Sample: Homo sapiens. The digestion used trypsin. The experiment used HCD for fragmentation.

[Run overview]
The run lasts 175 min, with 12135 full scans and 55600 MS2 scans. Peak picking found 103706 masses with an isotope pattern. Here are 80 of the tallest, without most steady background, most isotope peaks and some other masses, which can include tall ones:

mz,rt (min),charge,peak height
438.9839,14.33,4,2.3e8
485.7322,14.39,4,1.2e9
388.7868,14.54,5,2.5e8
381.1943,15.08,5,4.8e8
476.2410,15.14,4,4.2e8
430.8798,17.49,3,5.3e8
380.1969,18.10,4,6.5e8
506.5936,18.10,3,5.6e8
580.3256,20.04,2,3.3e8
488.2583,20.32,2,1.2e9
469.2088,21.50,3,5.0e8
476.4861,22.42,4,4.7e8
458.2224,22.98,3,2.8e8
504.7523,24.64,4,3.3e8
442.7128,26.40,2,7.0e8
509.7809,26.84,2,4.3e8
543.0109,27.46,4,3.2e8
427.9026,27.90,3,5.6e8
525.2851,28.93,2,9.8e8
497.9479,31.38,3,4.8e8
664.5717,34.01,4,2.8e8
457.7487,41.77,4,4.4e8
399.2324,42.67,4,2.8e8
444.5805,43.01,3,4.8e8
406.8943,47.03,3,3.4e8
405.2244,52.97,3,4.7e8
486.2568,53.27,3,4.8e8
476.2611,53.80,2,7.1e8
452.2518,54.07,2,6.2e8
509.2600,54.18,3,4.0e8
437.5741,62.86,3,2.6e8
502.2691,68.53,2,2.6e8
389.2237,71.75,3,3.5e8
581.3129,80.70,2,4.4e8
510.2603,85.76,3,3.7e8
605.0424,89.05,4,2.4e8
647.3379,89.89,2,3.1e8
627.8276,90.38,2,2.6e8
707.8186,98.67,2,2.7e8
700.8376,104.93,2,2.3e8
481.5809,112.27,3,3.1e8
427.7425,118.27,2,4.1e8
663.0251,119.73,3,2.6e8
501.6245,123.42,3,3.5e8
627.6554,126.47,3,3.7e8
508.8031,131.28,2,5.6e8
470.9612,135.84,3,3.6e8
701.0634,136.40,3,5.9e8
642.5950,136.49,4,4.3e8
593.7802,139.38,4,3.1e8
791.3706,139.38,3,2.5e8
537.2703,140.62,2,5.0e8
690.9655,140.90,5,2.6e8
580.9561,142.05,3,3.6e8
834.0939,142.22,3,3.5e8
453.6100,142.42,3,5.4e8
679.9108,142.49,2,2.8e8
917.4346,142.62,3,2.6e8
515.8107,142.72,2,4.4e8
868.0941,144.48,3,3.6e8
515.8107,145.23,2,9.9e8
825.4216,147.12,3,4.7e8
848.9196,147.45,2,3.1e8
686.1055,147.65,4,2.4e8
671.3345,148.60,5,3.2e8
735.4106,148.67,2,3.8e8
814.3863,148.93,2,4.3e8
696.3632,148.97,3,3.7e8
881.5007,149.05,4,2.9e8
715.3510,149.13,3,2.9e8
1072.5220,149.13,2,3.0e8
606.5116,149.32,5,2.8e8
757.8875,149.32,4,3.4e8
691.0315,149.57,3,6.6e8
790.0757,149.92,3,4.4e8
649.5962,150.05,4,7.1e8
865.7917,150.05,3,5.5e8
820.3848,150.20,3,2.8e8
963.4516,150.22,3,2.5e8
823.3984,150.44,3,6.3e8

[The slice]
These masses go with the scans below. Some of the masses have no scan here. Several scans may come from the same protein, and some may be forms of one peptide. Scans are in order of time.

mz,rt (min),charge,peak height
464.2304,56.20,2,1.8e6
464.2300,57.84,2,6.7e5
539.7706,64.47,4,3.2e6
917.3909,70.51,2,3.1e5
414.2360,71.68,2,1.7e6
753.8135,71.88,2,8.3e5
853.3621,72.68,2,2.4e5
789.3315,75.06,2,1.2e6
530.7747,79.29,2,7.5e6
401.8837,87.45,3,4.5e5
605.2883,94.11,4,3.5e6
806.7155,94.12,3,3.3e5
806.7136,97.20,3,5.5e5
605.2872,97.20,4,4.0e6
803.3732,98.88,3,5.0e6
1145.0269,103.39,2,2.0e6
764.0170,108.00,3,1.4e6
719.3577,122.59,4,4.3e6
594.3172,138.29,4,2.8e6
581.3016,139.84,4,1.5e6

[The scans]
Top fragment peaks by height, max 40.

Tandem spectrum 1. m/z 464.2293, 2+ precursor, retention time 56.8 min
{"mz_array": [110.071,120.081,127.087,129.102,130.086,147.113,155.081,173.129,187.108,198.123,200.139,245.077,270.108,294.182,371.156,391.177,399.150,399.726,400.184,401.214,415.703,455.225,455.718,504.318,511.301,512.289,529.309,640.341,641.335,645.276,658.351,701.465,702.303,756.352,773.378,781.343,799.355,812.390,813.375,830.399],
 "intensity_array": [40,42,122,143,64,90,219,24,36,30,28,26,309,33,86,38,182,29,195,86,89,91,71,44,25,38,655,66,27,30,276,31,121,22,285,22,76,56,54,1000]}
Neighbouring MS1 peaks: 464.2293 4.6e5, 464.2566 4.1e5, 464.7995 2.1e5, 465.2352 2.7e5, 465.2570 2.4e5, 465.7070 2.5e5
Top candidate: PGDEPREK
Conf.: 99%
From: 2',3'-cyclic-nucleotide 3'-phosphodiesterase (CNP, P09543)
Fragment assignments:
  147.113 y1
  529.309 y4
  658.351 y5
  773.378 y6
  830.399 y7
  415.703 y7 2+
  155.081 b2
  270.108 b3
  399.150 b4
  781.343 b7
  391.177 b7 2+
  129.102 y1-H2O
  130.086 y1-NH3
  511.301 y4-H2O
  640.341 y5-H2O
  756.352 y6-NH3
  812.390 y7-H2O
  813.375 y7-NH3
  127.087 a2
  371.156 a4
  455.225 prec-H2O 2+
  455.718 prec-NH3 2+
  245.077 internal DE

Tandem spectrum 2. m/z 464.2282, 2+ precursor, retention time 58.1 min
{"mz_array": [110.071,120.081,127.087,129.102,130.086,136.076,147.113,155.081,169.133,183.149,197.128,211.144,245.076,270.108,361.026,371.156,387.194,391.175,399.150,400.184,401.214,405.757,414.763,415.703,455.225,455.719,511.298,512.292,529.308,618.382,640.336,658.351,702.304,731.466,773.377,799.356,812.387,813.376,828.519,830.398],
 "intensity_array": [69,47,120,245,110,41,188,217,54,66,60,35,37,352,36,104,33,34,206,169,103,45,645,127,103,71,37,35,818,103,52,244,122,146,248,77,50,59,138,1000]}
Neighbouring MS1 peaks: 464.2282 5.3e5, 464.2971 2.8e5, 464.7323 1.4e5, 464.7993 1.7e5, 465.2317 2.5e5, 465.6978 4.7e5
Same precursor as scan 1. Recurring here: scan 1's b4, b7 2+, y1, y4, y5, y6, y7 and y7 2+.
Top candidate: PGDEPREK
Conf.: 99%
From: 2',3'-cyclic-nucleotide 3'-phosphodiesterase (CNP, P09543)
Fragment assignments:
  147.113 y1
  529.308 y4
  658.351 y5
  773.377 y6
  387.194 y6 2+
  830.398 y7
  415.703 y7 2+
  155.081 b2
  270.108 b3
  399.150 b4
  391.175 b7 2+
  129.102 y1-H2O
  130.086 y1-NH3
  511.298 y4-H2O
  640.336 y5-H2O
  812.387 y7-H2O
  813.376 y7-NH3
  127.087 a2
  371.156 a4
  455.225 prec-H2O 2+
  455.719 prec-NH3 2+
  245.076 internal DE

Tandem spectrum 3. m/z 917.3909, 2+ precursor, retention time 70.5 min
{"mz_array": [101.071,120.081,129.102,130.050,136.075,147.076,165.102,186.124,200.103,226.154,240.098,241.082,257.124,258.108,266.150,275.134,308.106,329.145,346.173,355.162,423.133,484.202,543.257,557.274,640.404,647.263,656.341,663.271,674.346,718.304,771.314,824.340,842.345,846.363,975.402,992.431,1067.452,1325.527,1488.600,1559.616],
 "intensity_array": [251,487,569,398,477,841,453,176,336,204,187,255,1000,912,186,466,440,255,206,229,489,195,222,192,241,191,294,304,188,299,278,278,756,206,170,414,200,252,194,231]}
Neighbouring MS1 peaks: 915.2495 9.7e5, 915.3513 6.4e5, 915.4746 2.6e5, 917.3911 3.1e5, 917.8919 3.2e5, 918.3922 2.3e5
Top candidate: FC[Carbamidomethyl]DYGKAPGAEEYAQQ
Conf.: 99%
From: 2',3'-cyclic-nucleotide 3'-phosphodiesterase (CNP, P09543)
Fragment assignments:
  147.076 y1
  275.134 y2
  346.173 y3
  992.431 y9
  308.106 b2
  423.133 b3
  771.314 b6
  842.345 b7
  1067.452 b10
  1325.527 b12
  663.271 b12 2+
  1488.600 b13
  1559.616 b14
  130.050 y1-NH3
  257.124 y2-H2O
  258.108 y2-NH3
  329.145 y3-NH3
  975.402 y9-NH3
  824.340 b7-H2O
  186.124 internal GK
  200.103 internal AQ
  355.162 internal PGAE
  484.202 internal PGAEE
  647.263 internal PGAEEY
  101.071 Imm-Q
  120.081 Imm-F
  136.075 Imm-Y

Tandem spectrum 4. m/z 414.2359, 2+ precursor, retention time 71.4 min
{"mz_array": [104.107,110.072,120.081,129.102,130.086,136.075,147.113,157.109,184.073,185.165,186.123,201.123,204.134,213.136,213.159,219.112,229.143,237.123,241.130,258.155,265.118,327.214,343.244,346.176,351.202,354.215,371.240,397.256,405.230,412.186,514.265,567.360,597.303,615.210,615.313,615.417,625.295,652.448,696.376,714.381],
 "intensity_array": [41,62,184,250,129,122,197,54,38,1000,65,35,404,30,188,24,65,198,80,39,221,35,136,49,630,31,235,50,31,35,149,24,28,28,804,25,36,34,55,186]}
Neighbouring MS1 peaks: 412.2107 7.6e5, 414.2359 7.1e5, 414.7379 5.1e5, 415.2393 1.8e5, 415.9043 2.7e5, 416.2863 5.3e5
Top candidate: LVTYFGK
Conf.: 99%
From: 2',3'-cyclic-nucleotide 3'-phosphodiesterase (CNP, P09543)
Fragment assignments:
  147.113 y1
  204.134 y2
  351.202 y3
  514.265 y4
  615.313 y5
  714.381 y6
  213.159 b2
  129.102 y1-H2O
  130.086 y1-NH3
  186.123 y2-H2O
  597.303 y5-H2O
  696.376 y6-H2O
  185.165 a2
  405.230 prec-H2O 2+
  201.123 internal VT
  237.123 internal TY-CO
  265.118 internal TY
  412.186 internal TYF
  120.081 Imm-F
  136.075 Imm-Y

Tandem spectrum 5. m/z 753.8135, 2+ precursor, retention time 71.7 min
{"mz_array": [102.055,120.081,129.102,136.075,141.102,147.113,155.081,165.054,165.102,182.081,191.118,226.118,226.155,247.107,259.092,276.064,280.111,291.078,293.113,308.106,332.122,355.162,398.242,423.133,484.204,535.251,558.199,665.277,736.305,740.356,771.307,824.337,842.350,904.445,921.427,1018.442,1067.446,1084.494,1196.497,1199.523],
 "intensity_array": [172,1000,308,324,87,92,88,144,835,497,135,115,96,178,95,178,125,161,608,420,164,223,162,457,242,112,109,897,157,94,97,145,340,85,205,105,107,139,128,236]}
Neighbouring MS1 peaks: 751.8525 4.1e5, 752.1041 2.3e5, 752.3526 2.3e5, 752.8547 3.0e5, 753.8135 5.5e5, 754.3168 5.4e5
Compared with scan 3, this peptide measures about 327.15 Da lighter. The peaks in common include that scan's b2, b3, b6 and b7. Shifted by that mass: that scan's y9 to 665.277 (y6 here).
Top candidate: FC[Carbamidomethyl]DYGKAPGAEEY
Conf.: 99%
From: 2',3'-cyclic-nucleotide 3'-phosphodiesterase (CNP, P09543)
Fragment assignments:
  182.081 y1
  665.277 y6
  921.427 y9
  1084.494 y10
  1199.523 y11
  308.106 b2
  423.133 b3
  771.307 b6
  842.350 b7
  1196.497 b11
  293.113 y2-H2O
  824.337 b7-H2O
  280.111 a2
  155.081 internal PG
  226.118 internal APG
  259.092 internal EE
  276.064 internal C[Carbamidomethyl]D
  355.162 internal PGAE
  484.204 internal PGAEE
  102.055 Imm-E
  120.081 Imm-F
  136.075 Imm-Y

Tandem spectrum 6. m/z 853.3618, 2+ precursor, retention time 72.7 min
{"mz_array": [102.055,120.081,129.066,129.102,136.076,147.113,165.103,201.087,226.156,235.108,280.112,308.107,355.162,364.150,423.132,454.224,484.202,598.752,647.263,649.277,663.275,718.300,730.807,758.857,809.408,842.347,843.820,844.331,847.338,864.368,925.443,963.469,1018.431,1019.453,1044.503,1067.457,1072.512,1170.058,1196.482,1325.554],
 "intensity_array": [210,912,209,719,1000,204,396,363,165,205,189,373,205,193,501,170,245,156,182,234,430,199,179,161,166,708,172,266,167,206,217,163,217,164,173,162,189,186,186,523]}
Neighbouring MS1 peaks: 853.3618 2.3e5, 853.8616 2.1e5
Relative to scan 3, this peptide measures about 128.06 Da lighter. Recurring here: scan 3's b2, b3, b7, b10, b12 and b12 2+. Moved by the same mass: scan 3's y9 to 864.368 (y8 here).
Top candidate: FC[Carbamidomethyl]DYGKAPGAEEYAQ
Conf.: 90%
From: 2',3'-cyclic-nucleotide 3'-phosphodiesterase (CNP, P09543)
Fragment assignments:
  864.368 y8
  308.107 b2
  423.132 b3
  842.347 b7
  1067.457 b10
  598.752 b11 2+
  1325.554 b12
  663.275 b12 2+
  129.066 y1-H2O
  201.087 y2-NH3
  364.150 y3-NH3
  847.338 y8-NH3
  280.112 a2
  235.108 internal YA
  355.162 internal PGAE
  484.202 internal PGAEE
  647.263 internal PGAEEY
  102.055 Imm-E
  120.081 Imm-F
  136.076 Imm-Y

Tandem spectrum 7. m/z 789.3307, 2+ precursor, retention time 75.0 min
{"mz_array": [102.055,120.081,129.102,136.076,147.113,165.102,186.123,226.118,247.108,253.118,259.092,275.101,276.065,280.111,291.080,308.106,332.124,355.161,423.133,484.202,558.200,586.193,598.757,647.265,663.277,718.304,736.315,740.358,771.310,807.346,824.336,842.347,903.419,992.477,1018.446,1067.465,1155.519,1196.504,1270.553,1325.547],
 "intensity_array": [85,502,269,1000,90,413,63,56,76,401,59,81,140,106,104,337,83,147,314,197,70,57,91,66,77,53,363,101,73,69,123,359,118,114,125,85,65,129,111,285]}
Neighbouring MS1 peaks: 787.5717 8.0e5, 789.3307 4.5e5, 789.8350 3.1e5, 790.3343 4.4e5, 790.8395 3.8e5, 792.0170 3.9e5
Relative to scan 5, the neutral mass is about 71.03 Da heavier. The peaks in common include scan 5's b2, b3, b6, b7 and b11. Shifted by that mass: that scan's y1 to 253.118 (y2 here), y6 to 736.315 (y7 here), y9 to 992.477 (y10 here), y10 to 1155.519 (y11 here), y11 to 1270.553 (y12 here).
Top candidate: FC[Carbamidomethyl]DYGKAPGAEEYA
Conf.: 99%
From: 2',3'-cyclic-nucleotide 3'-phosphodiesterase (CNP, P09543)
Fragment assignments:
  253.118 y2
  736.315 y7
  807.346 y8
  992.477 y10
  1155.519 y11
  1270.553 y12
  308.106 b2
  423.133 b3
  586.193 b4
  771.310 b6
  842.347 b7
  1067.465 b10
  1196.504 b11
  598.757 b11 2+
  1325.547 b12
  663.277 b12 2+
  718.304 y7-H2O
  824.336 b7-H2O
  280.111 a2
  558.200 a4
  186.123 internal GK
  226.118 internal APG
  259.092 internal EE
  276.065 internal C[Carbamidomethyl]D
  355.161 internal PGAE
  484.202 internal PGAEE
  647.265 internal PGAEEY
  102.055 Imm-E
  120.081 Imm-F
  136.076 Imm-Y

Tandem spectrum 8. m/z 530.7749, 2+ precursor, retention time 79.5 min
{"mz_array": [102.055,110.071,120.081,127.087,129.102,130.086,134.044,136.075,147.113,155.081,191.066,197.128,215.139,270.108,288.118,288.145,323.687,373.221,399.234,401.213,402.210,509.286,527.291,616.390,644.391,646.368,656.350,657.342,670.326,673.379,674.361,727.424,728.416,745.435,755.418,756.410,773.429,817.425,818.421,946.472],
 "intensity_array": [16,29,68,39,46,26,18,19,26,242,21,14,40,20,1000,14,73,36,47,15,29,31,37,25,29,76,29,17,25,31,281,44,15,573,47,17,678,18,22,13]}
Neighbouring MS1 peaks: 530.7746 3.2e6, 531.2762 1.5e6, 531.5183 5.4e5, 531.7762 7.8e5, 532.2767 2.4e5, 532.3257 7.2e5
Top candidate: ELRQFVPGD
Conf.: 99%
From: 2',3'-cyclic-nucleotide 3'-phosphodiesterase (CNP, P09543)
Fragment assignments:
  134.044 y1
  191.066 y2
  288.118 y3
  818.421 y7
  399.234 b3
  527.291 b4
  674.361 b5
  773.429 b6
  270.108 y3-H2O
  509.286 b4-H2O
  656.350 b5-H2O
  755.418 b6-H2O
  756.410 b6-NH3
  102.055 a1
  215.139 a2
  646.368 a5
  745.435 a6
  127.087 internal PG-CO
  155.081 internal PG
  197.128 internal VP
  120.081 Imm-F

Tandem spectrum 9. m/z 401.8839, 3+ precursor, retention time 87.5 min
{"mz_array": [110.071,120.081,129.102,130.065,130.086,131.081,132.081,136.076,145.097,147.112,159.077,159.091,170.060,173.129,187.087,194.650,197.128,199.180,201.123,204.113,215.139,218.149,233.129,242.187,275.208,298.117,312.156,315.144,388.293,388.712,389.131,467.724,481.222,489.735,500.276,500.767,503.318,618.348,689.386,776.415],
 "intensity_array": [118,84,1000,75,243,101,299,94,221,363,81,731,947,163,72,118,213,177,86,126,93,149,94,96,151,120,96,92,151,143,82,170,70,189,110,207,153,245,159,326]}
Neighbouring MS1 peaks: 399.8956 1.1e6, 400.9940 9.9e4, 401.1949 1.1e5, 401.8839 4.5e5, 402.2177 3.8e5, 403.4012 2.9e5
Top candidate: WQLSADDLKK
Conf.: 99%
From: 2',3'-cyclic-nucleotide 3'-phosphodiesterase (CNP, P09543)
Fragment assignments:
  147.112 y1
  275.208 y2
  388.293 y3
  194.650 y3 2+
  503.318 y4
  618.348 y5
  689.386 y6
  776.415 y7
  388.712 y7 2+
  315.144 b2
  129.102 y1-H2O
  130.086 y1-NH3
  500.276 y9-H2O 2+
  500.767 y9-NH3 2+
  298.117 b2-NH3
  131.081 internal SA-CO
  159.077 internal SA
  173.129 internal LS-CO
  201.123 internal LS
  242.187 internal LK
  389.131 internal SADD
  159.091 Imm-W

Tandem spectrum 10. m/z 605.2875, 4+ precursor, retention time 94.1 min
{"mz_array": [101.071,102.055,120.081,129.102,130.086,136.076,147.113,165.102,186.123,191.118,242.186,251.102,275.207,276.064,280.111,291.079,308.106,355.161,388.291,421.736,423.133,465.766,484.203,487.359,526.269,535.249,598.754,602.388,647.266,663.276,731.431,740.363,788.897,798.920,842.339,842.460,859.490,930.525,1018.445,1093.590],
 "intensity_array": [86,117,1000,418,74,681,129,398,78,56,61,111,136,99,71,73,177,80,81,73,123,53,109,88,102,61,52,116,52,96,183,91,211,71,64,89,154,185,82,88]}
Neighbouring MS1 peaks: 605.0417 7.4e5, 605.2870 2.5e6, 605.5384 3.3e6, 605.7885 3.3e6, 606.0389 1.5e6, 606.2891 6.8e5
Against scan 3, this peptide measures about 584.35 Da heavier. Shared peaks include that scan's b2, b3 and b12 2+. Shifted by that mass: scan 3's y1 to 731.431 (y6 here), y2 to 859.490 (y7 here), y3 to 930.525 (y8 here).
Top candidate: FC[Carbamidomethyl]DYGKAPGAEEYAQQ[Deamidated]DVLKK
Conf.: 98%
From: 2',3'-cyclic-nucleotide 3'-phosphodiesterase (CNP, P09543)
Fragment assignments:
  147.113 y1
  275.207 y2
  388.291 y3
  487.359 y4
  602.388 y5
  731.431 y6
  859.490 y7
  930.525 y8
  465.766 y8 2+
  1093.590 y9
  740.363 y13 2+
  788.897 y14 2+
  526.269 y14 3+
  308.106 b2
  423.133 b3
  598.754 b11 2+
  663.276 b12 2+
  129.102 y1-H2O
  130.086 y1-NH3
  842.460 y7-NH3
  421.736 y7-NH3 2+
  280.111 a2
  186.123 internal GK
  242.186 internal LK
  276.064 internal C[Carbamidomethyl]D
  355.161 internal PGAE
  484.203 internal PGAEE
  647.266 internal PGAEEY
  101.071 Imm-Q
  102.055 Imm-E
  120.081 Imm-F
  136.076 Imm-Y

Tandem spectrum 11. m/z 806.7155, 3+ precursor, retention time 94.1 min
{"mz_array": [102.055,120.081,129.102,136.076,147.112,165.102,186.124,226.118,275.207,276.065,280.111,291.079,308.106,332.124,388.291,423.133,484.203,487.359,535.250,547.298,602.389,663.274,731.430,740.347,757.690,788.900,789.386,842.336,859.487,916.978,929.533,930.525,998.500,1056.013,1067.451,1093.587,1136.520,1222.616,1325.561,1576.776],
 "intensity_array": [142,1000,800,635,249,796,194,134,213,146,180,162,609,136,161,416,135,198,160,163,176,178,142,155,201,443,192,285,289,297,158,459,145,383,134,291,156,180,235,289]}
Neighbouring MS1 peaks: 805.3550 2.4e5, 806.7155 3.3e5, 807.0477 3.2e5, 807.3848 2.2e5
Same neutral mass as scan 10, at another charge and at about the same time. Recurring here: scan 10's y3, y4, y5, y6, y7, y8, y9 and y14 2+.
Top candidate: FC[Carbamidomethyl]DYGKAPGAEEYAQQ[Deamidated]DVLKK
Conf.: 95%
Other possibilities: FC[Carbamidomethyl]DYGKAPGAEEYAQ[Deamidated]QDVLKK (5%)
Same sequence; the site is what is uncertain.
From: 2',3'-cyclic-nucleotide 3'-phosphodiesterase (CNP, P09543)
Fragment assignments for the leading candidate:
  147.112 y1
  275.207 y2
  388.291 y3
  487.359 y4
  602.389 y5
  731.430 y6
  859.487 y7
  930.525 y8
  1093.587 y9
  547.298 y9 2+
  1222.616 y10
  1576.776 y14
  788.900 y14 2+
  916.978 y17 2+
  998.500 y18 2+
  1056.013 y19 2+
  757.690 y20 3+
  308.106 b2
  423.133 b3
  842.336 b7
  1067.451 b10
  1325.561 b12
  663.274 b12 2+
  1136.520 b20 2+
  129.102 y1-H2O
  280.111 a2
  186.124 internal GK
  226.118 internal APG
  276.065 internal C[Carbamidomethyl]D
  484.203 internal PGAEE
  102.055 Imm-E
  120.081 Imm-F
  136.076 Imm-Y

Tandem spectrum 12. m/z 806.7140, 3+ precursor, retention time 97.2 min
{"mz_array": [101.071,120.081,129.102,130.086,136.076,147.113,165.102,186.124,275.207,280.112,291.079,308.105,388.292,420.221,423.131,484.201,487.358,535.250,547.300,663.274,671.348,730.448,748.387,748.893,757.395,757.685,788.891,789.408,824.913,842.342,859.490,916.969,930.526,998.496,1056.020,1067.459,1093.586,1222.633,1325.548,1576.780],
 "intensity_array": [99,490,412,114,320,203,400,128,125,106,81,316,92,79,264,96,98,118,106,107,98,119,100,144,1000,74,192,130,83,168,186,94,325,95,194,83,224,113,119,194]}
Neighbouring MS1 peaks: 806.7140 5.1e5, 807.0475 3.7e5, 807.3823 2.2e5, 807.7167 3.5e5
Same neutral mass as scan 10, at another charge, but 3 min later. A modification may sit on another residue here, which would move the fragments between the two sites. The peaks in common include that scan's y1, y2, y3, y4, y7, y8, y9 and y14 2+.
Top candidate: FC[Carbamidomethyl]DYGKAPGAEEYAQ[Deamidated]QDVLKK
Conf.: 90%
Other possibilities: FC[Carbamidomethyl]DYGKAPGAEEYAQQ[Deamidated]DVLKK (5%)
Same sequence; the site is what is uncertain.
From: 2',3'-cyclic-nucleotide 3'-phosphodiesterase (CNP, P09543)
Fragment assignments for the leading candidate:
  147.113 y1
  275.207 y2
  388.292 y3
  487.358 y4
  730.448 y6
  859.490 y7
  930.526 y8
  1093.586 y9
  547.300 y9 2+
  1222.633 y10
  1576.780 y14
  788.891 y14 2+
  916.969 y17 2+
  998.496 y18 2+
  1056.020 y19 2+
  757.685 y20 3+
  308.105 b2
  423.131 b3
  842.342 b7
  1067.459 b10
  1325.548 b12
  663.274 b12 2+
  129.102 y1-H2O
  130.086 y1-NH3
  280.112 a2
  186.124 internal GK
  420.221 internal YGKA
  484.201 internal PGAEE
  101.071 Imm-Q
  120.081 Imm-F
  136.076 Imm-Y

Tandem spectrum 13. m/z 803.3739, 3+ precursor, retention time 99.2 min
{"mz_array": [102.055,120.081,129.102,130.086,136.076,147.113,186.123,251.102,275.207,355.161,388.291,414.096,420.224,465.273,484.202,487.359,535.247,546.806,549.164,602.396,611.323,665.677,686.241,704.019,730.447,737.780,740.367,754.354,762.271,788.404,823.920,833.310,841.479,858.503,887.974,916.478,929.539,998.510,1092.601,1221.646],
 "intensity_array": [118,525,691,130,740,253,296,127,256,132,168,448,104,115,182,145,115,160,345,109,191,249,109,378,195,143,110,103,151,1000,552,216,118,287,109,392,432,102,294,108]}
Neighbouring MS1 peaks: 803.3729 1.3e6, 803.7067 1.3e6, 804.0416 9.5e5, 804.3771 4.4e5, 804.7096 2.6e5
Relative to scan 12, this peptide measures about 10.02 Da lighter. Shared peaks include that scan's y1, y2, y3, y4 and y6. Shifted by that mass, divided by the ion's charge: scan 12's y20 3+ to 754.354.
Top candidate: FC[Trioxidation]DYGKAPGAEEYAQQDVLKK
Conf.: 85%
From: 2',3'-cyclic-nucleotide 3'-phosphodiesterase (CNP, P09543)
Fragment assignments:
  147.113 y1
  275.207 y2
  388.291 y3
  487.359 y4
  730.447 y6
  858.503 y7
  929.539 y8
  465.273 y8 2+
  1092.601 y9
  546.806 y9 2+
  1221.646 y10
  611.323 y10 2+
  788.404 y14 2+
  823.920 y15 2+
  887.974 y16 2+
  916.478 y17 2+
  665.677 y18 3+
  704.019 y19 3+
  754.354 y20 3+
  414.096 b3
  762.271 b6
  833.310 b7
  129.102 y1-H2O
  130.086 y1-NH3
  841.479 y7-NH3
  186.123 internal GK
  355.161 internal PGAE
  420.224 internal YGKA
  484.202 internal PGAEE
  102.055 Imm-E
  120.081 Imm-F
  136.076 Imm-Y

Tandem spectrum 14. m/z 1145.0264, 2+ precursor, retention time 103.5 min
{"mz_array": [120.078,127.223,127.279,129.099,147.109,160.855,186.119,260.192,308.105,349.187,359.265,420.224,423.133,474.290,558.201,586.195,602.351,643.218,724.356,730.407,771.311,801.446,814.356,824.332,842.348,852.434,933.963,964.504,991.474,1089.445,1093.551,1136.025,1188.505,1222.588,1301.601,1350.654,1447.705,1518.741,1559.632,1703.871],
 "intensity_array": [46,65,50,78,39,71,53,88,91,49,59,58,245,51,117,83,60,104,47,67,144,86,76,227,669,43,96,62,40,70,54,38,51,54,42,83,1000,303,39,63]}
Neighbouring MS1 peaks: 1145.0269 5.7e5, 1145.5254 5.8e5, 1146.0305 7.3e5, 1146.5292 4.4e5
Relative to scan 3, this peptide measures about 455.27 Da heavier. Shared peaks include that scan's b2, b3, b6, b7 and b14. Moved by the same mass: that scan's y1 to 602.351 (y5 here), y2 to 730.407 (y6 here), y3 to 801.446 (y7 here), y9 to 1447.705 (y13 here).
Top candidate: FC[Carbamidomethyl]DYGKAPGAEEYAQQDVLK
Conf.: 99%
From: 2',3'-cyclic-nucleotide 3'-phosphodiesterase (CNP, P09543)
Fragment assignments:
  359.265 y3
  474.290 y4
  602.351 y5
  730.407 y6
  801.446 y7
  964.504 y8
  1093.551 y9
  1222.588 y10
  1350.654 y12
  1447.705 y13
  724.356 y13 2+
  1518.741 y14
  1703.871 y16
  852.434 y16 2+
  933.963 y17 2+
  991.474 y18 2+
  308.105 b2
  423.133 b3
  586.195 b4
  643.218 b5
  771.311 b6
  842.348 b7
  1559.632 b14
  824.332 b7-H2O
  558.201 a4
  814.356 a7
  1136.025 prec-H2O 2+
  349.187 internal YGK
  420.224 internal YGKA

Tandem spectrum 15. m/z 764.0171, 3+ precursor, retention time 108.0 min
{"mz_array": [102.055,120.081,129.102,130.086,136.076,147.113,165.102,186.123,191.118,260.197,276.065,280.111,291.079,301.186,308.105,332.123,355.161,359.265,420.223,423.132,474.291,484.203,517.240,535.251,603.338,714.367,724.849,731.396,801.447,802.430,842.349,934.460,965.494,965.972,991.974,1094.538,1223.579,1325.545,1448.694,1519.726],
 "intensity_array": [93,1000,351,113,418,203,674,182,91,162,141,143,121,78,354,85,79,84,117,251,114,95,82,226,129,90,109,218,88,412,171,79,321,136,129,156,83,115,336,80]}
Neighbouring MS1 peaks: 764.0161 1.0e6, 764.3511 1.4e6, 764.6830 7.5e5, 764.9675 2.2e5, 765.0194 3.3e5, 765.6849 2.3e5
Compared with scan 14, this peptide measures about 0.99 Da heavier. Recurring here: that scan's b2, b3, b7, y3 and y4. Moved by the same mass: scan 14's y5 to 603.338, y6 to 731.396, y7 to 802.430, y8 to 965.494, y9 to 1094.538.
Top candidate: FC[Carbamidomethyl]DYGKAPGAEEYAQQ[Deamidated]DVLK
Conf.: 98%
From: 2',3'-cyclic-nucleotide 3'-phosphodiesterase (CNP, P09543)
Fragment assignments:
  147.113 y1
  260.197 y2
  359.265 y3
  474.291 y4
  603.338 y5
  731.396 y6
  802.430 y7
  965.494 y8
  1094.538 y9
  1223.579 y10
  1448.694 y13
  724.849 y13 2+
  1519.726 y14
  934.460 y17 2+
  991.974 y18 2+
  308.105 b2
  423.132 b3
  842.349 b7
  1325.545 b12
  129.102 y1-H2O
  130.086 y1-NH3
  714.367 y6-NH3
  280.111 a2
  186.123 internal GK
  276.065 internal C[Carbamidomethyl]D
  355.161 internal PGAE
  420.223 internal YGKA
  484.203 internal PGAEE
  102.055 Imm-E
  120.081 Imm-F
  136.076 Imm-Y

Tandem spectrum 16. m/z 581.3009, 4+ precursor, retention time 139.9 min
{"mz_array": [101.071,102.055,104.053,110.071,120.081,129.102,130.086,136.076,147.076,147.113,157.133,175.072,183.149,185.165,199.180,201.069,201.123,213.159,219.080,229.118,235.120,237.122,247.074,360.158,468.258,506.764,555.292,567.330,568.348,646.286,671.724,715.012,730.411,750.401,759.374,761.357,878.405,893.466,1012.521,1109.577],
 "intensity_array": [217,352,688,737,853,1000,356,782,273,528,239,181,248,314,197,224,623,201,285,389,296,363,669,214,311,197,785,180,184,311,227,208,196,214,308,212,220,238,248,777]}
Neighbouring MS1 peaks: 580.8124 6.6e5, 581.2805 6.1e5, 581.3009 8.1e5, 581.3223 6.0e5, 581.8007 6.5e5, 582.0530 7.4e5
Top candidate: MDLVTYFGKRPPGVLHC[Carbamidomethyl]TTK via the M+2 peak
Conf.: 90%
From: 2',3'-cyclic-nucleotide 3'-phosphodiesterase (CNP, P09543)
Fragment assignments:
  147.113 y1
  759.374 y6
  1012.521 y9
  506.764 y9 2+
  1109.577 y10
  555.292 y10 2+
  247.074 b2
  360.158 b3
  129.102 y1-H2O
  130.086 y1-NH3
  219.080 a2
  185.165 internal LV-CO
  201.123 internal VT
  213.159 internal LV
  229.118 internal DL
  104.053 Imm-M
  110.071 Imm-H
  120.081 Imm-F
  136.076 Imm-Y

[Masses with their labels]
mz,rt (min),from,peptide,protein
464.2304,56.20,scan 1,PGDEPREK,CNP
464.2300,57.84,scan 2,PGDEPREK,CNP
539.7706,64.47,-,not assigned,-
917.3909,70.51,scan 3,FC[Carbamidomethyl]DYGKAPGAEEYAQQ,CNP
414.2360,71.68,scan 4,LVTYFGK,CNP
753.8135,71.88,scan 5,FC[Carbamidomethyl]DYGKAPGAEEY,CNP
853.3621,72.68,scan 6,FC[Carbamidomethyl]DYGKAPGAEEYAQ,CNP
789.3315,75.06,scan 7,FC[Carbamidomethyl]DYGKAPGAEEYA,CNP
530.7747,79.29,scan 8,ELRQFVPGD,CNP
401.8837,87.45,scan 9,WQLSADDLKK,CNP
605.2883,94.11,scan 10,FC[Carbamidomethyl]DYGKAPGAEEYAQQ[Deamidated]DVLKK,CNP
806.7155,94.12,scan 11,FC[Carbamidomethyl]DYGKAPGAEEYAQQ[Deamidated]DVLKK (site uncertain),CNP
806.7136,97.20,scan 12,FC[Carbamidomethyl]DYGKAPGAEEYAQ[Deamidated]QDVLKK (site uncertain),CNP
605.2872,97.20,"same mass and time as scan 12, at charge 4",FC[Carbamidomethyl]DYGKAPGAEEYAQ[Deamidated]QDVLKK (site uncertain),CNP
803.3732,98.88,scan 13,FC[Trioxidation]DYGKAPGAEEYAQQDVLKK,CNP
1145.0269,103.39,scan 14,FC[Carbamidomethyl]DYGKAPGAEEYAQQDVLK,CNP
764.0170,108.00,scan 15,FC[Carbamidomethyl]DYGKAPGAEEYAQQ[Deamidated]DVLK,CNP
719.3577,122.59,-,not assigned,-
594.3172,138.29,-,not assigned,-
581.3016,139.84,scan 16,MDLVTYFGKRPPGVLHC[Carbamidomethyl]TTK via the M+2 peak,CNP

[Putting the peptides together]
- Scans 1, 2, 3, 4, 5, 6, 7, 8, 9, 10, 11, 12, 13, 14, 15 and 16: 11 peptides of 2',3'-cyclic-nucleotide 3'-phosphodiesterase (CNP, P09543). These scans cover residues 167-176 and 222-276 of its 421 residues.